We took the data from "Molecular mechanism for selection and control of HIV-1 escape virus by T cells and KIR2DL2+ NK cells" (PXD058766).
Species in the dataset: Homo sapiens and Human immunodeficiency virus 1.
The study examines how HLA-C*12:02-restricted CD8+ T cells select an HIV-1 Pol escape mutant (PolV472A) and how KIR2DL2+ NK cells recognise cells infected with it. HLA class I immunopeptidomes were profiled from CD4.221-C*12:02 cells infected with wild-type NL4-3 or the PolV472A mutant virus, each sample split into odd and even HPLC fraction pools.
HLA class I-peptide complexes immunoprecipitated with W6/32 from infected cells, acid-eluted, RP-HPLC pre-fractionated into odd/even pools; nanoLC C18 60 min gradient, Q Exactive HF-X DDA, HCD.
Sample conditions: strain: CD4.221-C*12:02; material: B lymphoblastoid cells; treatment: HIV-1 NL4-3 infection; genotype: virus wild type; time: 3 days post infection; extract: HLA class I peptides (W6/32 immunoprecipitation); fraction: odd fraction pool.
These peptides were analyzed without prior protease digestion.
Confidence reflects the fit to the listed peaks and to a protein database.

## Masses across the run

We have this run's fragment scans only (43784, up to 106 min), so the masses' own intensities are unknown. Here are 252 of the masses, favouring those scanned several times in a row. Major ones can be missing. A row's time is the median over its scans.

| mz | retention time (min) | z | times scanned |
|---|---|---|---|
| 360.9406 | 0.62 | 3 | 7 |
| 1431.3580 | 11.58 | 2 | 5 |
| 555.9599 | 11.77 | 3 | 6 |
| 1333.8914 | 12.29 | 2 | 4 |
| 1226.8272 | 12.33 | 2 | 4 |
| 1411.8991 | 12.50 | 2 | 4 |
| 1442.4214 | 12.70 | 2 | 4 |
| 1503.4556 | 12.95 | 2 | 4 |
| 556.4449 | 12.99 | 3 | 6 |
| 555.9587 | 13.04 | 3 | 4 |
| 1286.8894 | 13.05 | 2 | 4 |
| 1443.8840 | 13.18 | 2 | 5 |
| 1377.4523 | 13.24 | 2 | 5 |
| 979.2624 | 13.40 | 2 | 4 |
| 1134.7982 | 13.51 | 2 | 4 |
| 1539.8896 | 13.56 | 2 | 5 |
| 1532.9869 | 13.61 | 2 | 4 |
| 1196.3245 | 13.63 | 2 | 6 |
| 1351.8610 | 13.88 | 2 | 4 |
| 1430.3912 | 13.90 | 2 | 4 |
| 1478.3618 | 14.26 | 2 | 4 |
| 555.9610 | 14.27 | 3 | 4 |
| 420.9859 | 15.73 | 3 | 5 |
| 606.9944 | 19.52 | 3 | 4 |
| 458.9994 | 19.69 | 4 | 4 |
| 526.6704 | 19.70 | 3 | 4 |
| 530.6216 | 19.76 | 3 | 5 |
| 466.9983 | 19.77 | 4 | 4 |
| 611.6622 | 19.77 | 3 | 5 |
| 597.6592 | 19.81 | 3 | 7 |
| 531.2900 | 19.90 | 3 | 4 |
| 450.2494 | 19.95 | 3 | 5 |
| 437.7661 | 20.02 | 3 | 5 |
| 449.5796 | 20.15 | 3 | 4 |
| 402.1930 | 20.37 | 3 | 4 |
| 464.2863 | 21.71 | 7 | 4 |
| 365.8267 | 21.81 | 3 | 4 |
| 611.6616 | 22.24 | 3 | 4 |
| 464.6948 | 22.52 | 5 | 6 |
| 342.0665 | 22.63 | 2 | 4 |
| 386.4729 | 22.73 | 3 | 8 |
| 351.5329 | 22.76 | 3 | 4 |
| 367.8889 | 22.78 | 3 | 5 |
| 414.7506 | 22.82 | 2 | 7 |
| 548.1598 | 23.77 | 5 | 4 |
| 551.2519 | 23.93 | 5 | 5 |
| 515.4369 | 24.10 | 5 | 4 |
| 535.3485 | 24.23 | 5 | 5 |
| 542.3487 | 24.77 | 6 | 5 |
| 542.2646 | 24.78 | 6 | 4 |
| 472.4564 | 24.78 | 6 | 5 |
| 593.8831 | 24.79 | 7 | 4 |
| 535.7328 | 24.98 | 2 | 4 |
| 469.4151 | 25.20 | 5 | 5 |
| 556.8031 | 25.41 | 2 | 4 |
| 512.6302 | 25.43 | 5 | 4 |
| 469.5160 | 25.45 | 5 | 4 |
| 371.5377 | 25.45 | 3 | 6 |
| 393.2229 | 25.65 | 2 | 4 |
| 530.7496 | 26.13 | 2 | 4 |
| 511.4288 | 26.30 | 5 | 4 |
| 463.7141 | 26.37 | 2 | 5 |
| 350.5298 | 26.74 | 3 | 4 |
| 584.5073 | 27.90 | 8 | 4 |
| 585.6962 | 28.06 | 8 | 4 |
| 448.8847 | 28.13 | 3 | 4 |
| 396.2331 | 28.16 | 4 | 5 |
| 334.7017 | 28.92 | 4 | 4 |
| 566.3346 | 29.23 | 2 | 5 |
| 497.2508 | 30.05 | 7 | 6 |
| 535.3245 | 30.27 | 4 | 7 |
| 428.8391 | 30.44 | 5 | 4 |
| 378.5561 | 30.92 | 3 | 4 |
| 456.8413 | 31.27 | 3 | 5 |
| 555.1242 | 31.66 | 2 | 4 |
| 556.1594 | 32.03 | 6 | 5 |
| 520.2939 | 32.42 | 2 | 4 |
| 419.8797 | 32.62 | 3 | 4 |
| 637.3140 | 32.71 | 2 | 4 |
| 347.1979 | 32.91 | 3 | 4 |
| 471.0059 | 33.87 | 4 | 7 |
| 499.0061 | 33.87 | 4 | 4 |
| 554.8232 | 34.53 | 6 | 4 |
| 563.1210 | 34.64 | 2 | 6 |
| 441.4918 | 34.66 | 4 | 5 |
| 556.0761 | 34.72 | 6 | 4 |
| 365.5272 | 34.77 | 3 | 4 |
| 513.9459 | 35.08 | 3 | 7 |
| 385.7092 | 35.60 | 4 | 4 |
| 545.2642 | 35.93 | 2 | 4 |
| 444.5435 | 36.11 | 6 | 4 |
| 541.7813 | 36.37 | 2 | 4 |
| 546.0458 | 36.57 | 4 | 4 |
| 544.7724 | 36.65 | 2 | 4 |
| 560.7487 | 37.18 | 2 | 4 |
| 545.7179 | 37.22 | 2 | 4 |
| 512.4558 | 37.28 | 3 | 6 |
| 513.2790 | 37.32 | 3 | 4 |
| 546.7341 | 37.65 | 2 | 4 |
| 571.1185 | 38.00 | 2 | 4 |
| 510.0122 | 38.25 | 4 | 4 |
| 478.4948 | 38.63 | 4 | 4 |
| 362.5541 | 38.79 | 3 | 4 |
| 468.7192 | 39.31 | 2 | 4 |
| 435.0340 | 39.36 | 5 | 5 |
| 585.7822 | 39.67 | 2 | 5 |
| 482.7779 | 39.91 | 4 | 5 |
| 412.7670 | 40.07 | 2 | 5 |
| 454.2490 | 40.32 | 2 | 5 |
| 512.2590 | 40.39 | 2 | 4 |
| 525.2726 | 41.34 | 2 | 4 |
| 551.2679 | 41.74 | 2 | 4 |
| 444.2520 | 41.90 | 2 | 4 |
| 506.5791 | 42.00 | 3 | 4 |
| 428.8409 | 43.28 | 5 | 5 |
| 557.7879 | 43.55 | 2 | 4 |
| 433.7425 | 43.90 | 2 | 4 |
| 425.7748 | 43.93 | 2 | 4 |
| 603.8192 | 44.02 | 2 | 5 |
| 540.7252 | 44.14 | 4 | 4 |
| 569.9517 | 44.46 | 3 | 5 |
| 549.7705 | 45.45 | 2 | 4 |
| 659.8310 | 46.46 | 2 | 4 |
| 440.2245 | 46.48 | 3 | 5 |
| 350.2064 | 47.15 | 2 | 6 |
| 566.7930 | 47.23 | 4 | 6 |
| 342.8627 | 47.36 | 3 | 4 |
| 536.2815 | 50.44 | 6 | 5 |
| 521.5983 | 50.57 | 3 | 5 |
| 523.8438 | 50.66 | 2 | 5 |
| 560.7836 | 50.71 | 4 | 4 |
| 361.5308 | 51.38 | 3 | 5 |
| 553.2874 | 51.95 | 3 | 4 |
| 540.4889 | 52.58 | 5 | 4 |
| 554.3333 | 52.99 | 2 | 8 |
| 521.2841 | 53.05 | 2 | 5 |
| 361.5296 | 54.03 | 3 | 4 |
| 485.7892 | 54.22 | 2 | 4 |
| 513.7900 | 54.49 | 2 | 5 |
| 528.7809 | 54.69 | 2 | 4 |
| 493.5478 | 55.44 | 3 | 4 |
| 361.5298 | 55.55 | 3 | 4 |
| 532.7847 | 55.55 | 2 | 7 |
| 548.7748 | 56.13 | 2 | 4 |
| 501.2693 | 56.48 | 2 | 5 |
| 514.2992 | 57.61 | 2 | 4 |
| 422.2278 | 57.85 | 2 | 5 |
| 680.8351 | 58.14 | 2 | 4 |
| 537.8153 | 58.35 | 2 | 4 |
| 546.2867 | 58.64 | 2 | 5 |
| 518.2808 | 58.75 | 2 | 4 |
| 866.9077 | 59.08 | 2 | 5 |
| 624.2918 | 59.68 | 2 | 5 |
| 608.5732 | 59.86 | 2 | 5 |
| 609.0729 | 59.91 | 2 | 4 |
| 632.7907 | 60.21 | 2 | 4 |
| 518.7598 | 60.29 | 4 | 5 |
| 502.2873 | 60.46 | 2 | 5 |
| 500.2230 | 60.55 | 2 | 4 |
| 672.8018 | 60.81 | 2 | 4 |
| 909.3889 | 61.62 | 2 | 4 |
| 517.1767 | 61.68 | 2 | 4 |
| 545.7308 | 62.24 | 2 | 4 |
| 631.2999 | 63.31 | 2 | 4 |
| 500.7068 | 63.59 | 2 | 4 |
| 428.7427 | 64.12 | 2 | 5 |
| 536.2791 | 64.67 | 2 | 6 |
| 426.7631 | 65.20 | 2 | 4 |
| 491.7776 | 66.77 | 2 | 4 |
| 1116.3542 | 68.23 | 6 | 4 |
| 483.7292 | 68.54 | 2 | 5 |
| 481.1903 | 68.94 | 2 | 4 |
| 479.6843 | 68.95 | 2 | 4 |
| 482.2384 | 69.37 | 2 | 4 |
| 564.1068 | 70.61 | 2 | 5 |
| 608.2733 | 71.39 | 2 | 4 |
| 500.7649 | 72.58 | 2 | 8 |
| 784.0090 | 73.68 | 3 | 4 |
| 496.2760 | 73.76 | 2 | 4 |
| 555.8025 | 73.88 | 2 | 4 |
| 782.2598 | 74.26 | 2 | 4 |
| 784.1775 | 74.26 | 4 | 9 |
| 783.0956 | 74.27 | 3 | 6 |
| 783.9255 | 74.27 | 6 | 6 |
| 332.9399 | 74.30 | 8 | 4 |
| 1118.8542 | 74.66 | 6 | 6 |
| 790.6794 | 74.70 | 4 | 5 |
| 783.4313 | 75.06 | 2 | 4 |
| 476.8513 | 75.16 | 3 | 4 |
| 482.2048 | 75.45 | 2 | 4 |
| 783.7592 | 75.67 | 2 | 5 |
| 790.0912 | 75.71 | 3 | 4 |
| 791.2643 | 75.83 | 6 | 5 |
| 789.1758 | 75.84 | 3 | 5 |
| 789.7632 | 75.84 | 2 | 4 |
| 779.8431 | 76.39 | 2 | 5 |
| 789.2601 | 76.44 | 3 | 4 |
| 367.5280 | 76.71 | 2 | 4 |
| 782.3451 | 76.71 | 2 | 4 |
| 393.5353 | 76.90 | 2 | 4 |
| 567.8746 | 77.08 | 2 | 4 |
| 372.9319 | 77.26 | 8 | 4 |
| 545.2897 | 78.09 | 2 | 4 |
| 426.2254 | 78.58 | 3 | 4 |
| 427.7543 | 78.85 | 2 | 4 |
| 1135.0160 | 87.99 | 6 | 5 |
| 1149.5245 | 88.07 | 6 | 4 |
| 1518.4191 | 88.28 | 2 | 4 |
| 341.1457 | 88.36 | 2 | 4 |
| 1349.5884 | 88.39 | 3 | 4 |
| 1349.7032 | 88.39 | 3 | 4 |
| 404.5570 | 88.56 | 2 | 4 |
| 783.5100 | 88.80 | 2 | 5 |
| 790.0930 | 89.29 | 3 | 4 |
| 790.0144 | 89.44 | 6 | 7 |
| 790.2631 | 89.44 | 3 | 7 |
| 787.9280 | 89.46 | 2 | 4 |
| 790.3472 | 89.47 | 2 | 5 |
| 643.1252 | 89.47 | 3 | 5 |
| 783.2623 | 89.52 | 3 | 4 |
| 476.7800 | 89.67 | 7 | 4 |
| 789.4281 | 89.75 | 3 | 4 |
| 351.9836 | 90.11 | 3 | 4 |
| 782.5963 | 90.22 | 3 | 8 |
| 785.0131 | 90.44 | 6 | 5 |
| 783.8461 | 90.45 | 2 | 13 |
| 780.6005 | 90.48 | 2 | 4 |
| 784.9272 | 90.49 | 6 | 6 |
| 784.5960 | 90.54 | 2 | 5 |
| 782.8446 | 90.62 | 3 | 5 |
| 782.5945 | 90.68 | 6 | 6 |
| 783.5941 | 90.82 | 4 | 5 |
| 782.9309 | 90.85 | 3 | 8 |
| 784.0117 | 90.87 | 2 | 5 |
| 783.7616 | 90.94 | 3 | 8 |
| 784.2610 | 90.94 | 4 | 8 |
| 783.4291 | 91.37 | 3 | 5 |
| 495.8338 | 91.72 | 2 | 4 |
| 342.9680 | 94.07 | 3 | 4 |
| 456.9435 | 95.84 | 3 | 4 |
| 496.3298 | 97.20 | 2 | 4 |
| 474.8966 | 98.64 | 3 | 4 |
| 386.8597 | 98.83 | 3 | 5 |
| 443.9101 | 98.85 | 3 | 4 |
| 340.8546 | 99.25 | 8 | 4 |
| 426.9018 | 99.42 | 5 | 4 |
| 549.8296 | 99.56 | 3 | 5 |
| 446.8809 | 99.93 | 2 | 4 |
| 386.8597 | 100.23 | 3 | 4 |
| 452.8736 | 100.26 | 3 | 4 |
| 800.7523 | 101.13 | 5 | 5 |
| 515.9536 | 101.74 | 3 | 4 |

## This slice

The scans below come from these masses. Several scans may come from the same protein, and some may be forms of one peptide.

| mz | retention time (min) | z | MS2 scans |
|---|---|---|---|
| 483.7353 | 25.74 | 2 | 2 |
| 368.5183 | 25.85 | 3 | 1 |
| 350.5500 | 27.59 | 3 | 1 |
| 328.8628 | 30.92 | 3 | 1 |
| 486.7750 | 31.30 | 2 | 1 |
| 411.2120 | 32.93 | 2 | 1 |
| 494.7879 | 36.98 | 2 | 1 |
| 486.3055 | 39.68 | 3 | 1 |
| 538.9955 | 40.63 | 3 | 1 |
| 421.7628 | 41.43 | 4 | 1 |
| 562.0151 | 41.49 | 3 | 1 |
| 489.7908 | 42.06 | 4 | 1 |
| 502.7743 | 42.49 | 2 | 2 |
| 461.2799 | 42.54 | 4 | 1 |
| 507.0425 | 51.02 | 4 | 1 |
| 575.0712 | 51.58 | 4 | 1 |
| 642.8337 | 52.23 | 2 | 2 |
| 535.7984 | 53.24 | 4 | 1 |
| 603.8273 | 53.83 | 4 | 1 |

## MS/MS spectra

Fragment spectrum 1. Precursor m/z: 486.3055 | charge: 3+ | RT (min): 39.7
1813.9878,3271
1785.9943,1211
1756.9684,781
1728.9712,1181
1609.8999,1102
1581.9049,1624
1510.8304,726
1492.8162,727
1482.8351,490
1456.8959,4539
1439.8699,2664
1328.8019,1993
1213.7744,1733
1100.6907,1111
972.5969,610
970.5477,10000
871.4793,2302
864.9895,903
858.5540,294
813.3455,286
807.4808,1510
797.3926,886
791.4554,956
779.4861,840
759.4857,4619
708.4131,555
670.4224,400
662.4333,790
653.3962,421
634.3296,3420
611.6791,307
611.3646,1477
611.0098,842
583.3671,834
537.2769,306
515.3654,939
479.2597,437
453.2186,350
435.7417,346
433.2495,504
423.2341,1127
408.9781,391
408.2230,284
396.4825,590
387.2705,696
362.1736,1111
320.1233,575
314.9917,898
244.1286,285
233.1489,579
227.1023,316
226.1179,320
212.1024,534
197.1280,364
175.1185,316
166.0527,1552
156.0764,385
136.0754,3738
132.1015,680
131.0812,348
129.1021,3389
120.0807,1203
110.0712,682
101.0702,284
Peptide candidates: {"KDIKNVPFKIVR": "99%"}
Source protein: Stress-70 protein, mitochondrial (HSPA9, P38646)
Fragment annotation:
- y1, 175.1185
- y3, 387.2705
- y4, 515.3654
- y5, 662.4333
- y6, 759.4857
- y7, 858.5540
- y8, 972.5969
- y9, 1100.6907
- y10, 1213.7744
- y11, 1328.8019
- b2, 244.1286
- b2-H2O, 226.1179
- b2-NH3, 227.1023
- precursor, 1456.8959
- F immonium, 120.0807

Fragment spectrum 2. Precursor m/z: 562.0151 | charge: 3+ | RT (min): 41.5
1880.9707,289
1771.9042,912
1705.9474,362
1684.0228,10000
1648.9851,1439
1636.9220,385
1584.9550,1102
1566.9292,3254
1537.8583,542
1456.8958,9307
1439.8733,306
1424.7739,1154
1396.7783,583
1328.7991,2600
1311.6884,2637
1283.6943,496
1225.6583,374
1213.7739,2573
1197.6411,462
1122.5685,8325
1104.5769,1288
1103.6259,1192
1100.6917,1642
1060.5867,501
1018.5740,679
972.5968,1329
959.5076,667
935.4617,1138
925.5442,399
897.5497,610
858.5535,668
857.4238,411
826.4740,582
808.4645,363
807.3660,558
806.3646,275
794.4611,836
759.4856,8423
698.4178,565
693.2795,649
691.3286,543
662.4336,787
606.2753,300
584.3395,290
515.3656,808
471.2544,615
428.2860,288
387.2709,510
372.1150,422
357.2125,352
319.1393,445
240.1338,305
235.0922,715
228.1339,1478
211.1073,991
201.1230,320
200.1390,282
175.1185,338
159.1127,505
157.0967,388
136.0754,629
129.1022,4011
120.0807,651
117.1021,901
Relative to scan 1, the neutral mass is about 227.13 Da heavier. Recurring here: that scan's y4, y5, y6, y7, y8, y9, y10 and y11. Shifted by that mass: that scan's b2 to 471.2544 (b4 here).
Peptide candidates: {"VQKDIKNVPFKIVR": "99%"}
Source protein: Stress-70 protein, mitochondrial (HSPA9, P38646)
Fragment annotation:
- y1, 175.1185
- y3, 387.2709
- y4, 515.3656
- y5, 662.4336
- y6, 759.4856
- y7, 858.5535
- y8, 972.5968
- y9, 1100.6917
- y10, 1213.7739
- y11, 1328.7991
- y12, 1456.8958
- y13, 1584.9550
- b2, 228.1339
- b4, 471.2544
- b5, 584.3395
- b7, 826.4740
- b8, 925.5442
- y12-NH3, 1439.8733
- b2-NH3, 211.1073
- b7-H2O, 808.4645
- a2, 200.1390
- a8, 897.5497
- precursor, 1684.0228
- internal KDI, 357.2125
- F immonium, 120.0807

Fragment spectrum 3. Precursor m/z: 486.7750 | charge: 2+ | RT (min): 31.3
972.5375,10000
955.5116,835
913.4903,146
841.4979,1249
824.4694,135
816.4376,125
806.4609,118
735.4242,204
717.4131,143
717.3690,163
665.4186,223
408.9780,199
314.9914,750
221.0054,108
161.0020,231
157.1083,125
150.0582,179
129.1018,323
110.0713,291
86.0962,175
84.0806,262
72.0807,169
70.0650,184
Peptide candidates: {"RVGPVRSAM": "90%"}
Source protein: Tribbles homolog 1 (TRIB1, Q96RU8)
Fragment annotation:
- y1, 150.0582
- y7, 717.3690
- y8, 816.4376
- b6, 665.4186
- b7-NH3, 735.4242
- b8-NH3, 806.4609
- precursor, 972.5375
- P immonium, 70.0650
- V immonium, 72.0807

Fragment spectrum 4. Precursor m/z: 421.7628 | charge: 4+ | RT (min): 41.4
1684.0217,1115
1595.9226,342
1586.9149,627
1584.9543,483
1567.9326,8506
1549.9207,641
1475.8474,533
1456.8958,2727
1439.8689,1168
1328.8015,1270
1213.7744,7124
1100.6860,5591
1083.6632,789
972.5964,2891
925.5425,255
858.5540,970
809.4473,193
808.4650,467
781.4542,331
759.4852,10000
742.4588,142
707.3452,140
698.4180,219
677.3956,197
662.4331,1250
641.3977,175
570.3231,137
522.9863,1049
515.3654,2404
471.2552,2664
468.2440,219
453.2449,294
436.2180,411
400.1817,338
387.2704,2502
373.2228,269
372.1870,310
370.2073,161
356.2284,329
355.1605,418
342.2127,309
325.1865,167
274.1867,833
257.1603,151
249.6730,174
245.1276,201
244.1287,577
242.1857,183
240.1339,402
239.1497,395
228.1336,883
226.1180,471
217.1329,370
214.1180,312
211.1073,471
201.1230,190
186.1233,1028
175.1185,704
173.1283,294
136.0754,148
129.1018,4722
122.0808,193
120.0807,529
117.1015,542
The same neutral mass as scan 2, in a different charge state and at about the same time. Recurring here: scan 2's y6, y7, y8, y9, y10, y11, y12 and y13.
Peptide candidates: {"VQKDIKNVPFKIVR": "99%"}
Source protein: Stress-70 protein, mitochondrial (HSPA9, P38646)
Fragment annotation:
- y1, 175.1185
- y2, 274.1867
- y3, 387.2704
- y4, 515.3654
- y5, 662.4331
- y6, 759.4852
- y7, 858.5540
- y8, 972.5964
- y9, 1100.6860
- y10, 1213.7744
- y11, 1328.8015
- y12, 1456.8958
- y13, 1584.9543
- b2, 228.1336
- b3, 356.2284
- b4, 471.2552
- b8, 925.5425
- y2-NH3, 257.1603
- y4-NH3++, 249.6730
- y6-NH3, 742.4588
- y9-NH3, 1083.6632
- y12-NH3, 1439.8689
- y13-NH3, 1567.9326
- b2-NH3, 211.1073
- b4-H2O, 453.2449
- b7-H2O, 808.4650
- b7-NH3, 809.4473
- precursor, 1684.0217
- internal NV-CO, 186.1233
- internal NV, 214.1180
- internal PF-CO, 217.1329
- internal IK, 242.1857
- internal KD, 244.1287
- internal PF, 245.1276
- internal KNV, 342.2127
- internal QKD, 372.1870
- internal PFK, 373.2228
- F immonium, 120.0807

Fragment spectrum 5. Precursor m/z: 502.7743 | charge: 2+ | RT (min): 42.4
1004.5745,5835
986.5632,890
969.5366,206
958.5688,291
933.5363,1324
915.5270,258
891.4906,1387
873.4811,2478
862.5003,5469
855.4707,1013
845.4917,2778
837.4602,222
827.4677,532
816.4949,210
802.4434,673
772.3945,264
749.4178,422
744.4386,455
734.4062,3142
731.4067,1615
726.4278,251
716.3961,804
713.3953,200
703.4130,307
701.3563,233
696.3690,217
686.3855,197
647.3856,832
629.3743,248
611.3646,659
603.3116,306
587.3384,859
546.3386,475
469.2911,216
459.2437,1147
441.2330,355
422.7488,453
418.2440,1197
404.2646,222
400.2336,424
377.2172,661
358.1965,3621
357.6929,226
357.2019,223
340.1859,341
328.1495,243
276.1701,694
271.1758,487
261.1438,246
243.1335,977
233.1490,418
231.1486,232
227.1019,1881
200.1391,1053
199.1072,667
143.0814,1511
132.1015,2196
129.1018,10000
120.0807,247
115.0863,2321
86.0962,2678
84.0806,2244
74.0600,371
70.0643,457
Peptide candidates: {"AAQFKTPEL": "99%"}
Source protein: RANBP2-like and GRIP domain-containing protein 1 (RGPD1, P0DJD0) (or a close relative)
Fragment annotation:
- y1, 132.1015
- y2, 261.1438
- y3, 358.1965
- y4, 459.2437
- y5, 587.3384
- y6, 734.4062
- b2, 143.0814
- y2-H2O, 243.1335
- y3-H2O, 340.1859
- y4-H2O, 441.2330
- y6-H2O, 716.3961
- a2, 115.0863
- internal TPE, 328.1495
- internal FKT, 377.2172
- P immonium, 70.0643
- T immonium, 74.0600
- K-NH3 immonium, 84.0806
- L/I immonium, 86.0962
- F immonium, 120.0807

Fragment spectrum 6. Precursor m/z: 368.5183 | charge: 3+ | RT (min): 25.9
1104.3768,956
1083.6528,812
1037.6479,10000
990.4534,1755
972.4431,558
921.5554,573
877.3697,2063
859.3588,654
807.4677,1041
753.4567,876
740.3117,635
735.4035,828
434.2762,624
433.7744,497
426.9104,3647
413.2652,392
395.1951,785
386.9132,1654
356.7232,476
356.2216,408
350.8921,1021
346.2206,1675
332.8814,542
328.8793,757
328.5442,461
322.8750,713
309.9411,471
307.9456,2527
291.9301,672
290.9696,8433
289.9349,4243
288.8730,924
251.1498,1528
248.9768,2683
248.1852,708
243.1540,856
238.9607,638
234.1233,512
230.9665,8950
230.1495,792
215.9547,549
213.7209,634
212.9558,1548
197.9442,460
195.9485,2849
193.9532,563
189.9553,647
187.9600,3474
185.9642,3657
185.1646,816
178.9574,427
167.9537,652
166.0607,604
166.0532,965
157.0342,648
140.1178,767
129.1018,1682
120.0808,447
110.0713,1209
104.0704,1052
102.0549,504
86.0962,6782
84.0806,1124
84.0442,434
Peptide candidates: {"IIHDTETKM[Oxidation]": "99%"}
Source protein: Stress-70 protein, mitochondrial (HSPA9, P38646)
Fragment annotation:
- y1, 166.0532
- y3, 395.1951
- y6, 740.3117
- y7, 877.3697
- y8, 990.4534
- y2-CH4SO, 230.1495
- y7-H2O, 859.3588
- y8-H2O, 972.4431
- b3-H2O, 346.2206
- E-H2O immonium, 84.0442
- K-NH3 immonium, 84.0806
- L/I immonium, 86.0962
- E immonium, 102.0549
- H immonium, 110.0713

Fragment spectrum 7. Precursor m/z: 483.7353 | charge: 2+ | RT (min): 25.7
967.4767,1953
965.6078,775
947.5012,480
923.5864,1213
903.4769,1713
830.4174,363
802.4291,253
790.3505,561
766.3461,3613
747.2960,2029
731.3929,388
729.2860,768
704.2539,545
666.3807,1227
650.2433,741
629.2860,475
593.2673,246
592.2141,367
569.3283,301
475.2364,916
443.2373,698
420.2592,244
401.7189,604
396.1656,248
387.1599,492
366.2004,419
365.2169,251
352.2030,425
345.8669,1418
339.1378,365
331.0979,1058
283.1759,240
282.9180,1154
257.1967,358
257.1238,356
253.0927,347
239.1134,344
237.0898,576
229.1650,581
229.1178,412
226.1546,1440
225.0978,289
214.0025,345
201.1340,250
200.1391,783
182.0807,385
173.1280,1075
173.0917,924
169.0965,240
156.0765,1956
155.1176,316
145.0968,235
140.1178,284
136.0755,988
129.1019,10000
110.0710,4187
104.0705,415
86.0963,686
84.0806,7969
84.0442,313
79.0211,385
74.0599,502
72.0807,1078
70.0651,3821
Peptide candidates: {"SIHDGTVTH": "90%"}
Source protein: Ribosomal protein S6 kinase beta-1 (RPS6KB1, P23443)
Fragment annotation:
- y1, 156.0765
- y2, 257.1238
- y6, 629.2860
- y7, 766.3461
- y2-H2O, 239.1134
- b6-H2O, 593.2673
- a2, 173.1280
- V immonium, 72.0807
- T immonium, 74.0599
- L/I immonium, 86.0963
- H immonium, 110.0710

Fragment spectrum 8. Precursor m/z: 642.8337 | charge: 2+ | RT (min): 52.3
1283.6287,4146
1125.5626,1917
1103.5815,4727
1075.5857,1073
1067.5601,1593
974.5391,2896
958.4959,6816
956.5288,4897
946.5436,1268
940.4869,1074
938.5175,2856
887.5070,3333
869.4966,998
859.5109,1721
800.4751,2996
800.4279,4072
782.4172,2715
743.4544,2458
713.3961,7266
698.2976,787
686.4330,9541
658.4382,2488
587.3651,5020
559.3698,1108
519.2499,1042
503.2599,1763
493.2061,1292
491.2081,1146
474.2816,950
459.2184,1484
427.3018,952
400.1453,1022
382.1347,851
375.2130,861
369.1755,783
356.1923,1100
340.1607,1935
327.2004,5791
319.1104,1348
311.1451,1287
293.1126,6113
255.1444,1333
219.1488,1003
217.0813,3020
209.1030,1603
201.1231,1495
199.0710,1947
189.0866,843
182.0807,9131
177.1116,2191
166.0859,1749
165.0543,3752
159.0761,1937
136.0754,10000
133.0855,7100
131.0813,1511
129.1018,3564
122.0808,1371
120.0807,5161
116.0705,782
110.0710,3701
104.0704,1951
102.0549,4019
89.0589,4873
Peptide candidates: {"FARVIVGGSSEY": "99%"}
Source protein: Structural maintenance of chromosomes protein 1A (SMC1A, Q14683)
Fragment annotation:
- y1, 182.0807
- y7, 698.2976
- b3, 375.2130
- b4, 474.2816
- b5, 587.3651
- b6, 686.4330
- b7, 743.4544
- b8, 800.4751
- b9, 887.5070
- b10, 974.5391
- b11, 1103.5815
- y2-H2O, 293.1126
- b9-H2O, 869.4966
- b10-H2O, 956.5288
- a5, 559.3698
- a6, 658.4382
- a9, 859.5109
- a10, 946.5436
- a11, 1075.5857
- internal IVGG, 327.2004
- E immonium, 102.0549
- F immonium, 120.0807
- Y immonium, 136.0754

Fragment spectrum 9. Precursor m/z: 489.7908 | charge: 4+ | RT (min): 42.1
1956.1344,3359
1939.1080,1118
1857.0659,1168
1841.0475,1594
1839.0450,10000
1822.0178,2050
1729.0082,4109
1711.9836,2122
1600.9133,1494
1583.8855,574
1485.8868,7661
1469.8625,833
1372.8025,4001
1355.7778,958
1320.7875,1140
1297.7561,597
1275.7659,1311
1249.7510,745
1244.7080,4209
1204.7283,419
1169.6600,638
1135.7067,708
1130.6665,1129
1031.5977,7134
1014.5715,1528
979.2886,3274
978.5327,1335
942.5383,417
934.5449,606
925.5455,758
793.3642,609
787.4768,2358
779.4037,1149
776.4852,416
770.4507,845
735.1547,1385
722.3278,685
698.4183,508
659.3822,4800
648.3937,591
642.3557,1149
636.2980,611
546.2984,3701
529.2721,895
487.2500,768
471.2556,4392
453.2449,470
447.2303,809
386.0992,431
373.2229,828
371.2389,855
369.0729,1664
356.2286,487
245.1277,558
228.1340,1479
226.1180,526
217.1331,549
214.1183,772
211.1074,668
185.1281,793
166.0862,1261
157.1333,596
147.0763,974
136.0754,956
Against scan 2, the neutral mass is about 272.11 Da heavier. Shared peaks include that scan's b2, b4 and b8. Shifted by that mass: scan 2's y1 to 447.2303 (y4 here), y3 to 659.3822 (y6 here), y4 to 787.4768 (y7 here), y5 to 934.5449 (y8 here), y6 to 1031.5977 (y9 here).
Peptide candidates: {"VQKDIKNVPFKIVRASN": "99%"}
Source protein: Stress-70 protein, mitochondrial (HSPA9, P38646)
Fragment annotation:
- y4, 447.2303
- y5, 546.2984
- y6, 659.3822
- y7, 787.4768
- y8, 934.5449
- y9, 1031.5977
- y10, 1130.6665
- y11, 1244.7080
- y12, 1372.8025
- y13, 1485.8868
- y14, 1600.9133
- y15, 1729.0082
- y16, 1857.0659
- b2, 228.1340
- b3, 356.2286
- b4, 471.2556
- b8, 925.5455
- b10, 1169.6600
- b11, 1297.7561
- y5-NH3, 529.2721
- y6-NH3, 642.3557
- y7-NH3, 770.4507
- y9-NH3, 1014.5715
- y12-NH3, 1355.7778
- y14-NH3, 1583.8855
- y15-NH3, 1711.9836
- y16-H2O, 1839.0450
- b2-NH3, 211.1074
- b4-H2O, 453.2449
- precursor, 1956.1344
- internal NV, 214.1183
- internal PF-CO, 217.1331
- internal PF, 245.1277
- internal PFK, 373.2229

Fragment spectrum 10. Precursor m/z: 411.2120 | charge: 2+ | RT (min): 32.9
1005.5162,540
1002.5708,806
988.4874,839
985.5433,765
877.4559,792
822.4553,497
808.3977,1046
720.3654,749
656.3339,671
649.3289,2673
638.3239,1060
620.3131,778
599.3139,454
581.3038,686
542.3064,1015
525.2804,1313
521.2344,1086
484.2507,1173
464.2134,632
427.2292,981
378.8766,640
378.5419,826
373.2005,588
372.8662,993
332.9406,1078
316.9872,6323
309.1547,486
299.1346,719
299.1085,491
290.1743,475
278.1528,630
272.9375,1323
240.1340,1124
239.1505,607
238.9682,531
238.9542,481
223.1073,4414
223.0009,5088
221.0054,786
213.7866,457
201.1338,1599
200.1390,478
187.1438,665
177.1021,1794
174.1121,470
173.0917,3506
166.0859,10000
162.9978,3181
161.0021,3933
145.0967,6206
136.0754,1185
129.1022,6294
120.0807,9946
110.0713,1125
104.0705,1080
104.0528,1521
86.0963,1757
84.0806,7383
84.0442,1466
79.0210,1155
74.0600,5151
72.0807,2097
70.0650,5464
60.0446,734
Peptide candidates: {"TAKGPGSGF": "99%"}
Source protein: CCR4-NOT transcription complex subunit 4 (CNOT4, O95628)
Fragment annotation:
- y1, 166.0859
- y2, 223.1073
- y5, 464.2134
- y6, 521.2344
- y7, 649.3289
- y8, 720.3654
- b2, 173.0917
- b7, 599.3139
- b8, 656.3339
- b7-H2O, 581.3038
- b8-H2O, 638.3239
- a1, 74.0600
- a2, 145.0967
- internal AK, 200.1390
- internal GPGS, 299.1346
- S immonium, 60.0446
- P immonium, 70.0650
- K-NH3 immonium, 84.0806
- F immonium, 120.0807

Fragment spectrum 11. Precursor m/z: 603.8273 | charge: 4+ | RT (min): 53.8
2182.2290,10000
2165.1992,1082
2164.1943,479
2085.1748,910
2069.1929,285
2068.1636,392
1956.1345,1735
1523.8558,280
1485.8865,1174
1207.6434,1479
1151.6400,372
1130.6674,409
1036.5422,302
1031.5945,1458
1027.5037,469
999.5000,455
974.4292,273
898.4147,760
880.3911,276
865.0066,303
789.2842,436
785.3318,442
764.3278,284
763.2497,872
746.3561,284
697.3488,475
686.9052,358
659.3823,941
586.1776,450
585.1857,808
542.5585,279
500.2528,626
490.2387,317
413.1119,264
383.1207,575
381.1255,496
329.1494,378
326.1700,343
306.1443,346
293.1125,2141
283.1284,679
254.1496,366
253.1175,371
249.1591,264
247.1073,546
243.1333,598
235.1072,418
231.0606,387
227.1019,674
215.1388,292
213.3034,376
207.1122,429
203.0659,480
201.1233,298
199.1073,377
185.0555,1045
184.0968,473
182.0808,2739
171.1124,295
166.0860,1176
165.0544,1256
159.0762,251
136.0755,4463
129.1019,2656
Compared with scan 9, this peptide measures about 456.15 Da heavier. The peaks in common include that scan's y6, y9, y10 and y13.
Peptide candidates: {"DDPEVQKDIKNVPFKIVRASN": "90%"}
Source protein: Stress-70 protein, mitochondrial (HSPA9, P38646)
Fragment annotation:
- y6, 659.3823
- y9, 1031.5945
- y10, 1130.6674
- y12++, 686.9052
- y13, 1485.8865
- y15++, 865.0066
- y17, 1956.1345
- y18, 2085.1748
- y19, 2182.2290
- b2, 231.0606
- y18-NH3, 2068.1636
- y19-NH3, 2165.1992
- a2, 203.0659
- internal PEV, 326.1700
- internal PEVQKD, 697.3488

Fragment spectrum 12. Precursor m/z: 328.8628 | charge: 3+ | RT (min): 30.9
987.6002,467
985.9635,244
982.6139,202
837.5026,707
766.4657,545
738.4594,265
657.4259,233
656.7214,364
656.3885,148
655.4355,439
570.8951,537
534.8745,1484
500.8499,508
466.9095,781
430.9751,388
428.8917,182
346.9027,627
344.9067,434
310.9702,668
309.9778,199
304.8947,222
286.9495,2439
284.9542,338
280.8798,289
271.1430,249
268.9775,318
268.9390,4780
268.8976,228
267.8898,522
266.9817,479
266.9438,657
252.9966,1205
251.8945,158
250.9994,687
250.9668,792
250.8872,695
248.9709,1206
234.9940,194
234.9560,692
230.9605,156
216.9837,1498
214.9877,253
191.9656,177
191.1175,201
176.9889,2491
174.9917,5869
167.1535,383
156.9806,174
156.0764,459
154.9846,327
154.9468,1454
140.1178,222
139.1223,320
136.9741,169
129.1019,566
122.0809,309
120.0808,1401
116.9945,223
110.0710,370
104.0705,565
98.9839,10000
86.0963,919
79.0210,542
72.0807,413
Peptide candidates: {"FAGGKLRVH": "85%"}
Source protein: Transmembrane emp24 domain-containing protein 4 (TMED4, Q7Z7H5)
Fragment annotation:
- y1, 156.0764
- y7, 766.4657
- y8, 837.5026
- a2, 191.1175
- V immonium, 72.0807
- L/I immonium, 86.0963
- H immonium, 110.0710
- F immonium, 120.0808

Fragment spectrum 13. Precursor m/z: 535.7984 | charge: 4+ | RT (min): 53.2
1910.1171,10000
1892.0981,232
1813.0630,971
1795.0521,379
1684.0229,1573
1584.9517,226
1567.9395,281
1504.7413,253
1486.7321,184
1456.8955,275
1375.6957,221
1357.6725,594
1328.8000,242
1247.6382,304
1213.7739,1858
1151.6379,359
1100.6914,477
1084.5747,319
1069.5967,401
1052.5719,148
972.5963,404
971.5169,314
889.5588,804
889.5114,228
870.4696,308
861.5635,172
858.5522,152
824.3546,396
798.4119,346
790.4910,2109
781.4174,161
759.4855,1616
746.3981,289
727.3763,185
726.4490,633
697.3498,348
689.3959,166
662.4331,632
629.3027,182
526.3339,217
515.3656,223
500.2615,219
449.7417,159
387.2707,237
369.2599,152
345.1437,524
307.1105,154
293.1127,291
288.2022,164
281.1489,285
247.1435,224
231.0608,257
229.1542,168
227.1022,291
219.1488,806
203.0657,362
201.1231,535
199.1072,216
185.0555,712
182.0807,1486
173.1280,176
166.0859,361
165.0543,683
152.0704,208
Relative to scan 11, this peptide measures about 272.12 Da lighter. Shared peaks include scan 11's b2. Moved by the same mass: that scan's y6 to 387.2707 (y3 here), y9 to 759.4855 (y6 here), y10 to 858.5522 (y7 here), y13 to 1213.7739 (y10 here), y17 to 1684.0229 (y14 here).
Peptide candidates: {"DDPEVQKDIKNVPFKIVR": "99%"}
Source protein: Stress-70 protein, mitochondrial (HSPA9, P38646)
Fragment annotation:
- y3, 387.2707
- y4, 515.3656
- y5, 662.4331
- y6, 759.4855
- y7, 858.5522
- y8, 972.5963
- y9, 1100.6914
- y10, 1213.7739
- y11, 1328.8000
- y12, 1456.8955
- y13, 1584.9517
- y14, 1684.0229
- y15, 1813.0630
- y16, 1910.1171
- b2, 231.0608
- y3-H2O, 369.2599
- y13-NH3, 1567.9395
- y15-H2O, 1795.0521
- y16-H2O, 1892.0981
- a2, 203.0657
- internal PE-CO, 199.1072
- internal PE, 227.1022
- internal PEVQKD, 697.3498

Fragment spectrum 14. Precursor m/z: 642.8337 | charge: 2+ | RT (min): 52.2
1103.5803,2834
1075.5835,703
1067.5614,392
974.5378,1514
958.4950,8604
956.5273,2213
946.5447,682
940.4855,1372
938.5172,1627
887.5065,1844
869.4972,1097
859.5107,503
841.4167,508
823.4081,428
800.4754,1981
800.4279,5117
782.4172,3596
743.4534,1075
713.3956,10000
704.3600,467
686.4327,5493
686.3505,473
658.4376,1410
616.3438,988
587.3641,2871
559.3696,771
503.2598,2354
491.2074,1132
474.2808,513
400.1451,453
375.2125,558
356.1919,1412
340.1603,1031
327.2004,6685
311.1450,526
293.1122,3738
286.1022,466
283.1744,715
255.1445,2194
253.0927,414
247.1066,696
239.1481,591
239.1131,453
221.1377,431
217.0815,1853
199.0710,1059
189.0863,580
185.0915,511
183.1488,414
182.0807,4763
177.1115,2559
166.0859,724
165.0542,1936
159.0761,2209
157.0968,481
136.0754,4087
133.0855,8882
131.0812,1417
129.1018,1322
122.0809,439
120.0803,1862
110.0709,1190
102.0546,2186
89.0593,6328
The same precursor as scan 8 and at about the same time. Shared peaks include scan 8's b5, b6, b7, b8, b9, b10, b11 and y1.
Peptide candidates: {"FARVIVGGSSEY": "99%"}
Source protein: Structural maintenance of chromosomes protein 1A (SMC1A, Q14683)
Fragment annotation:
- y1, 182.0807
- b3, 375.2125
- b4, 474.2808
- b5, 587.3641
- b6, 686.4327
- b7, 743.4534
- b8, 800.4754
- b9, 887.5065
- b10, 974.5378
- b11, 1103.5803
- y2-H2O, 293.1122
- b9-H2O, 869.4972
- b10-H2O, 956.5273
- a5, 559.3696
- a6, 658.4376
- a9, 859.5107
- a10, 946.5447
- a11, 1075.5835
- internal IVGG, 327.2004
- E immonium, 102.0546
- F immonium, 120.0803
- Y immonium, 136.0754

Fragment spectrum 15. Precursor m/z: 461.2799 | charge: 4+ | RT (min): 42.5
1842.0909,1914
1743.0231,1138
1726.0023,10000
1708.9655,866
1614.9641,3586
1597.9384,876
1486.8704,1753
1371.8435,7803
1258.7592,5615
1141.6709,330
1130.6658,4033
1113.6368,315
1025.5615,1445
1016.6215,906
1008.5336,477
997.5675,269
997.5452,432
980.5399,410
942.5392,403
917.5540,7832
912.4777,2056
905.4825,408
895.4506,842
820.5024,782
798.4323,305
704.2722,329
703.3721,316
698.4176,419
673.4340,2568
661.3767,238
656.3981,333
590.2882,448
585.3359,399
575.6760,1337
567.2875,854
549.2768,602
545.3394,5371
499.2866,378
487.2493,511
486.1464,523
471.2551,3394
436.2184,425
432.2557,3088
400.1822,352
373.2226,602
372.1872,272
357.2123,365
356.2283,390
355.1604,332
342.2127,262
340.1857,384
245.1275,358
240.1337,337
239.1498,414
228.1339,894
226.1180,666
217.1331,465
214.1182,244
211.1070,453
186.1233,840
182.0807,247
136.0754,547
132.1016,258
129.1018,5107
Relative to scan 9, this peptide measures about 114.04 Da lighter. Shared peaks include that scan's b2, b3 and b4. Moved by the same mass: scan 9's y5 to 432.2557 (y4 here), y6 to 545.3394 (y5 here), y7 to 673.4340 (y6 here), y8 to 820.5024 (y7 here), y9 to 917.5540 (y8 here).
Peptide candidates: {"VQKDIKNVPFKIVRAS": "99%"}
Source protein: Stress-70 protein, mitochondrial (HSPA9, P38646)
Fragment annotation:
- y4, 432.2557
- y5, 545.3394
- y6, 673.4340
- y7, 820.5024
- y8, 917.5540
- y9, 1016.6215
- y10, 1130.6658
- y11, 1258.7592
- y12, 1371.8435
- y13, 1486.8704
- y14, 1614.9641
- y15, 1743.0231
- b2, 228.1339
- b3, 356.2283
- b4, 471.2551
- b10++, 585.3359
- y10-NH3, 1113.6368
- y14-NH3, 1597.9384
- y15-NH3, 1726.0023
- b2-NH3, 211.1070
- precursor, 1842.0909
- internal NV-CO, 186.1233
- internal NV, 214.1182
- internal PF-CO, 217.1331
- internal PF, 245.1275
- internal KNV, 342.2127
- internal KDI, 357.2123
- internal QKD, 372.1872
- internal PFK, 373.2226

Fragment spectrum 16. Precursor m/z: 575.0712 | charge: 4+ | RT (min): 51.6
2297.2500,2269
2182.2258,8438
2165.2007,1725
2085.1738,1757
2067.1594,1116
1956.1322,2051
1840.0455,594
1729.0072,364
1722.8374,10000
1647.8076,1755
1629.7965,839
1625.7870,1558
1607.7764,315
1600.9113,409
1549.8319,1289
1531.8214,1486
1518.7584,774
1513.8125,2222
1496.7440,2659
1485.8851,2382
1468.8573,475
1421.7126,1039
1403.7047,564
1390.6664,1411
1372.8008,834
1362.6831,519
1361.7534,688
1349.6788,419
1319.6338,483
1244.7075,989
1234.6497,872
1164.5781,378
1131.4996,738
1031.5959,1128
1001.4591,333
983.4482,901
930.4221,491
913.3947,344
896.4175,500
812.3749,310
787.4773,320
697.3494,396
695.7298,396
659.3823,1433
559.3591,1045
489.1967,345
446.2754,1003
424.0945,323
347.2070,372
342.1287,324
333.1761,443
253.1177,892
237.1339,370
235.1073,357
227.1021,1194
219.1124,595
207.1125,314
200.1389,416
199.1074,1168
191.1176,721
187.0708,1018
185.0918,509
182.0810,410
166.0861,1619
Compared with scan 11, the neutral mass is about 115.02 Da lighter. The peaks in common include that scan's y6, y9, y13, y17, y18 and y19.
Peptide candidates: {"DPEVQKDIKNVPFKIVRASN": "99%"}
Source protein: Stress-70 protein, mitochondrial (HSPA9, P38646)
Fragment annotation:
- y6, 659.3823
- y7, 787.4773
- y9, 1031.5959
- y11, 1244.7075
- y12, 1372.8008
- y13, 1485.8851
- y14, 1600.9113
- y15, 1729.0072
- y17, 1956.1322
- y18, 2085.1738
- y18+++, 695.7298
- y19, 2182.2258
- b3, 342.1287
- b6, 697.3494
- b7, 812.3749
- b19, 2165.2007
- y13-NH3, 1468.8573
- y16-NH3, 1840.0455
- y18-H2O, 2067.1594
- a2, 185.0918
- precursor, 2297.2500

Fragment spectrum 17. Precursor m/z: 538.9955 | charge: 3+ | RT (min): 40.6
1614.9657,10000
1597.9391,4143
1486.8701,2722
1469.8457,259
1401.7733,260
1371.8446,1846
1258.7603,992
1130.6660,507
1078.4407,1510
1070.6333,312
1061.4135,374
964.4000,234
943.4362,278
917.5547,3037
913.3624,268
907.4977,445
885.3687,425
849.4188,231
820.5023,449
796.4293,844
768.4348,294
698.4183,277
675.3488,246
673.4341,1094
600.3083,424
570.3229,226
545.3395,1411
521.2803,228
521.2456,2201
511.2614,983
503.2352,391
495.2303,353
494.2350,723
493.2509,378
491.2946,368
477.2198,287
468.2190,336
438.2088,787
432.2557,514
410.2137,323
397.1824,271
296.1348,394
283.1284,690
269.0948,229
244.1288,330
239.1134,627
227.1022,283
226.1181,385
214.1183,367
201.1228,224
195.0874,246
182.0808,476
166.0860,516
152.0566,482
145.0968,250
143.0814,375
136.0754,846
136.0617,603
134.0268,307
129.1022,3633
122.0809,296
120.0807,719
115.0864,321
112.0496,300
Against scan 1, this peptide measures about 158.07 Da heavier. Shared peaks include scan 1's b2. Moved by the same mass: scan 1's y3 to 545.3395 (y5 here), y4 to 673.4341 (y6 here), y5 to 820.5023 (y7 here), y6 to 917.5547 (y8 here), y8 to 1130.6660 (y10 here).
Peptide candidates: {"KDIKNVPFKIVRAS": "99%"}
Source protein: Stress-70 protein, mitochondrial (HSPA9, P38646)
Fragment annotation:
- y4, 432.2557
- y5, 545.3395
- y6, 673.4341
- y7, 820.5023
- y8, 917.5547
- y10, 1130.6660
- y11, 1258.7603
- y12, 1371.8446
- y13, 1486.8701
- b2, 244.1288
- b6, 698.4183
- b9, 1070.6333
- y13-NH3, 1469.8457
- b2-H2O, 226.1181
- b2-NH3, 227.1022
- precursor, 1614.9657
- F immonium, 120.0807

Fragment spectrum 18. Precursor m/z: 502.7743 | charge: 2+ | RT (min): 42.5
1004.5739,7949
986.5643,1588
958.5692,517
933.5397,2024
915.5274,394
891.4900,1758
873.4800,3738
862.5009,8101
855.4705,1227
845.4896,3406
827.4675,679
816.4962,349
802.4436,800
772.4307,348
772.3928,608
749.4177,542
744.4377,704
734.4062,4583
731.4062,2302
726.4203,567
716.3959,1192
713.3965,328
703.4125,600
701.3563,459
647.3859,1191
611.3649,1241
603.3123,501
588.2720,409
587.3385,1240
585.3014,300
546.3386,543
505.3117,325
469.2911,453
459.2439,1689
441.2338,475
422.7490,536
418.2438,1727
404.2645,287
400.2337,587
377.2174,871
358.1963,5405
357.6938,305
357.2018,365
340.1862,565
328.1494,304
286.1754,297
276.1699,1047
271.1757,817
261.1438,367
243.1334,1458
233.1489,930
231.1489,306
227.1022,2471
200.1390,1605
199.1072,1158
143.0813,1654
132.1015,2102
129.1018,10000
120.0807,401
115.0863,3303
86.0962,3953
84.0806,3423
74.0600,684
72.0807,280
Same precursor as scan 5 and at about the same time. Recurring here: scan 5's b2, y1, y2, y3, y4, y5 and y6.
Peptide candidates: {"AAQFKTPEL": "99%"}
Source protein: RANBP2-like and GRIP domain-containing protein 1 (RGPD1, P0DJD0) (or a close relative)
Fragment annotation:
- y1, 132.1015
- y2, 261.1438
- y3, 358.1963
- y4, 459.2439
- y5, 587.3385
- y6, 734.4062
- b2, 143.0813
- y2-H2O, 243.1334
- y3-H2O, 340.1862
- y4-H2O, 441.2338
- y6-H2O, 716.3959
- a2, 115.0863
- internal TPE, 328.1494
- internal FKT, 377.2174
- T immonium, 74.0600
- K-NH3 immonium, 84.0806
- L/I immonium, 86.0962
- F immonium, 120.0807

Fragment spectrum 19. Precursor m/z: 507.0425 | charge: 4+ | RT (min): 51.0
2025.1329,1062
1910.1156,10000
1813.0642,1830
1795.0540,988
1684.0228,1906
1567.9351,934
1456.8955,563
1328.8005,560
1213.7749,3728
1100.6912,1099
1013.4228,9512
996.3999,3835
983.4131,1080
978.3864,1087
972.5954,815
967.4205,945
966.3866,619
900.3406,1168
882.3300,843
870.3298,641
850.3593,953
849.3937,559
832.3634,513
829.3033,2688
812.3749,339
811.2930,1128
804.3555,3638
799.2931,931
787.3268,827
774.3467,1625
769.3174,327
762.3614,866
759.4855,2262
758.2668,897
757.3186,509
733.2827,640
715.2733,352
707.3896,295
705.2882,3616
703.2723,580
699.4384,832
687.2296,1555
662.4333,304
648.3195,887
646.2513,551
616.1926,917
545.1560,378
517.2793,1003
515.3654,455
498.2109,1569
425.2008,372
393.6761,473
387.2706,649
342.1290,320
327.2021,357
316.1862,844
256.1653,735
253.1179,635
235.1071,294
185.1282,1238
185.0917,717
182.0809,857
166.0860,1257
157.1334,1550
Compared with scan 13, the neutral mass is about 115.02 Da lighter. Shared peaks include scan 13's y8, y9, y10, y11, y12, y14, y15 and y16.
Peptide candidates: {"DPEVQKDIKNVPFKIVR": "99%"}
Source protein: Stress-70 protein, mitochondrial (HSPA9, P38646)
Fragment annotation:
- y3, 387.2706
- y4, 515.3654
- y5, 662.4333
- y6, 759.4855
- y8, 972.5954
- y9, 1100.6912
- y10, 1213.7749
- y11, 1328.8005
- y12, 1456.8955
- y14, 1684.0228
- y15, 1813.0642
- y16, 1910.1156
- b3, 342.1290
- b7, 812.3749
- y13-NH3, 1567.9351
- y15-H2O, 1795.0540
- a2, 185.0917
- precursor, 2025.1329
Further peaks fit a co-eluting peptide: KAM[Oxidation]GIMNSF, 2+, precursor 507.74. Ions: y1 166.0860, y2 253.1179, b5 517.2793, b6 648.3195, b7 762.3614, b8 849.3937

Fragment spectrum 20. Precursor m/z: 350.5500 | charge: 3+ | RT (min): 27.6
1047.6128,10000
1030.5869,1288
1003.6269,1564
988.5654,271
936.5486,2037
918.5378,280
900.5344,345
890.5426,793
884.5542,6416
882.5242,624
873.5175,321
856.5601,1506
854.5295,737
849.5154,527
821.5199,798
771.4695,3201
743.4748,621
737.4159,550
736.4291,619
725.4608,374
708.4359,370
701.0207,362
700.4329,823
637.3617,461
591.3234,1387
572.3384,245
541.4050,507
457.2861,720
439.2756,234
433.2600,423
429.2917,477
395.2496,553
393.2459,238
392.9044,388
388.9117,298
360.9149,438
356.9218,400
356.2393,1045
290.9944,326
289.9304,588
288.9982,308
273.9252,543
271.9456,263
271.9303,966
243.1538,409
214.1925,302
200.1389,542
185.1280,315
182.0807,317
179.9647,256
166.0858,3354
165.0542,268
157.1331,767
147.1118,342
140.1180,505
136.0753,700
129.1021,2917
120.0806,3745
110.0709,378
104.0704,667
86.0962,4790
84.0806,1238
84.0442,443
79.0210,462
Peptide candidates: {"LAKKSKEVF": "99%"}
Source protein: Histone-lysine N-methyltransferase SETD2 (SETD2, Q9BYW2)
Fragment annotation:
- y1, 166.0858
- y6, 737.4159
- y7++, 433.2600
- y8, 936.5486
- b2, 185.1280
- b7++, 393.2459
- b8, 884.5542
- y8-H2O, 918.5378
- a2, 157.1331
- a8, 856.5601
- E-H2O immonium, 84.0442
- K-NH3 immonium, 84.0806
- L/I immonium, 86.0962
- F immonium, 120.0806

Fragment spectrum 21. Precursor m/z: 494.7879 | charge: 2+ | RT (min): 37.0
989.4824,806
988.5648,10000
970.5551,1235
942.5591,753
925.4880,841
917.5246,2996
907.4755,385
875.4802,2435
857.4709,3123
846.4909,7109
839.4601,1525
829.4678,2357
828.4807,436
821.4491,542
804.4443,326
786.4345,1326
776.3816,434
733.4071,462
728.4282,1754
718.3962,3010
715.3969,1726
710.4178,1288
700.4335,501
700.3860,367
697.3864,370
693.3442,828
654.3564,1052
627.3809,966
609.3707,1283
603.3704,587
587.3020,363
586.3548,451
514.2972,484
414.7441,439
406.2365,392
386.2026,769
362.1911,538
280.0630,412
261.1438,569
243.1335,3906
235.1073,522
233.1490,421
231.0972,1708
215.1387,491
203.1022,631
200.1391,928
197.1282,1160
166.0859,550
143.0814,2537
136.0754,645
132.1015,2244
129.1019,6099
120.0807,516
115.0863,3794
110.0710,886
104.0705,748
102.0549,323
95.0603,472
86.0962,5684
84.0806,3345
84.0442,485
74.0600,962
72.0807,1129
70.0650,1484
Peptide candidates: {"AAKDKLTEL": "99%"}
Source protein: Transmembrane emp24 domain-containing protein 4 (TMED4, Q7Z7H5)
Fragment annotation:
- y1, 132.1015
- y2, 261.1438
- y3, 362.1911
- y5, 603.3704
- y6, 718.3962
- y7, 846.4909
- y8, 917.5246
- b2, 143.0814
- b4, 386.2026
- b5, 514.2972
- b6, 627.3809
- b7, 728.4282
- b8, 857.4709
- y2-H2O, 243.1335
- y6-H2O, 700.3860
- y7-H2O, 828.4807
- y7-NH3, 829.4678
- y7-H2O++, 414.7441
- b6-H2O, 609.3707
- b7-H2O, 710.4178
- b8-H2O, 839.4601
- a2, 115.0863
- a7, 700.4335
- precursor, 988.5648
- internal LT-H2O, 197.1282
- internal AK, 200.1391
- internal TE-CO, 203.1022
- internal LT, 215.1387
- internal TE, 231.0972
- T immonium, 74.0600
- E-H2O immonium, 84.0442
- K-NH3 immonium, 84.0806
- L/I immonium, 86.0962
- E immonium, 102.0549

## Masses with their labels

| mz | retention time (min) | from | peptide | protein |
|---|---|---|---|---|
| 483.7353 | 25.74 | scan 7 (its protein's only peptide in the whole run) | SIHDGTVTH | RPS6KB1 (rests on one peptide) |
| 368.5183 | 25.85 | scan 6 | IIHDTETKM[Oxidation] | HSPA9 |
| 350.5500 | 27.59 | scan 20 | LAKKSKEVF | SETD2 |
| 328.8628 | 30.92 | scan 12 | FAGGKLRVH | TMED4 |
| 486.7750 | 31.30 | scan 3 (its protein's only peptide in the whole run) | RVGPVRSAM | TRIB1 (rests on one peptide) |
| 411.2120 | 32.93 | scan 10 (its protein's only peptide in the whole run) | TAKGPGSGF | CNOT4 (rests on one peptide) |
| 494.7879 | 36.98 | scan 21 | AAKDKLTEL | TMED4 |
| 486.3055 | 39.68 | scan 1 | KDIKNVPFKIVR | HSPA9 |
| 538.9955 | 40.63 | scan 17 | KDIKNVPFKIVRAS | HSPA9 |
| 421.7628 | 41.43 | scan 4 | VQKDIKNVPFKIVR | HSPA9 |
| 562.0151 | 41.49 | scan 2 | VQKDIKNVPFKIVR | HSPA9 |
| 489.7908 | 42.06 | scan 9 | VQKDIKNVPFKIVRASN | HSPA9 |
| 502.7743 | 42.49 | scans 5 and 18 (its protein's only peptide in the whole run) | AAQFKTPEL | RGPD1 (or a close relative) (rests on one peptide) |
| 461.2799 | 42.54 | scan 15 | VQKDIKNVPFKIVRAS | HSPA9 |
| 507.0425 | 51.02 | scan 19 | DPEVQKDIKNVPFKIVR | HSPA9 |
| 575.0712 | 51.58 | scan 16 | DPEVQKDIKNVPFKIVRASN | HSPA9 |
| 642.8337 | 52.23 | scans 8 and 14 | FARVIVGGSSEY | SMC1A |
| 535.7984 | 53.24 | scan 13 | DDPEVQKDIKNVPFKIVR | HSPA9 |
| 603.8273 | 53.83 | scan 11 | DDPEVQKDIKNVPFKIVRASN | HSPA9 |

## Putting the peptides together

- Scans 1, 2, 4, 6, 9, 11, 13, 15, 16, 17 and 19: 10 peptides of Stress-70 protein, mitochondrial (HSPA9, P38646). These scans cover residues 129-149 and 588-596 of its 679 residues.
- Scans 12 and 21: 2 peptides of Transmembrane emp24 domain-containing protein 4 (TMED4, Q7Z7H5). These scans cover residues 124-132 and 148-156 of its 227 residues.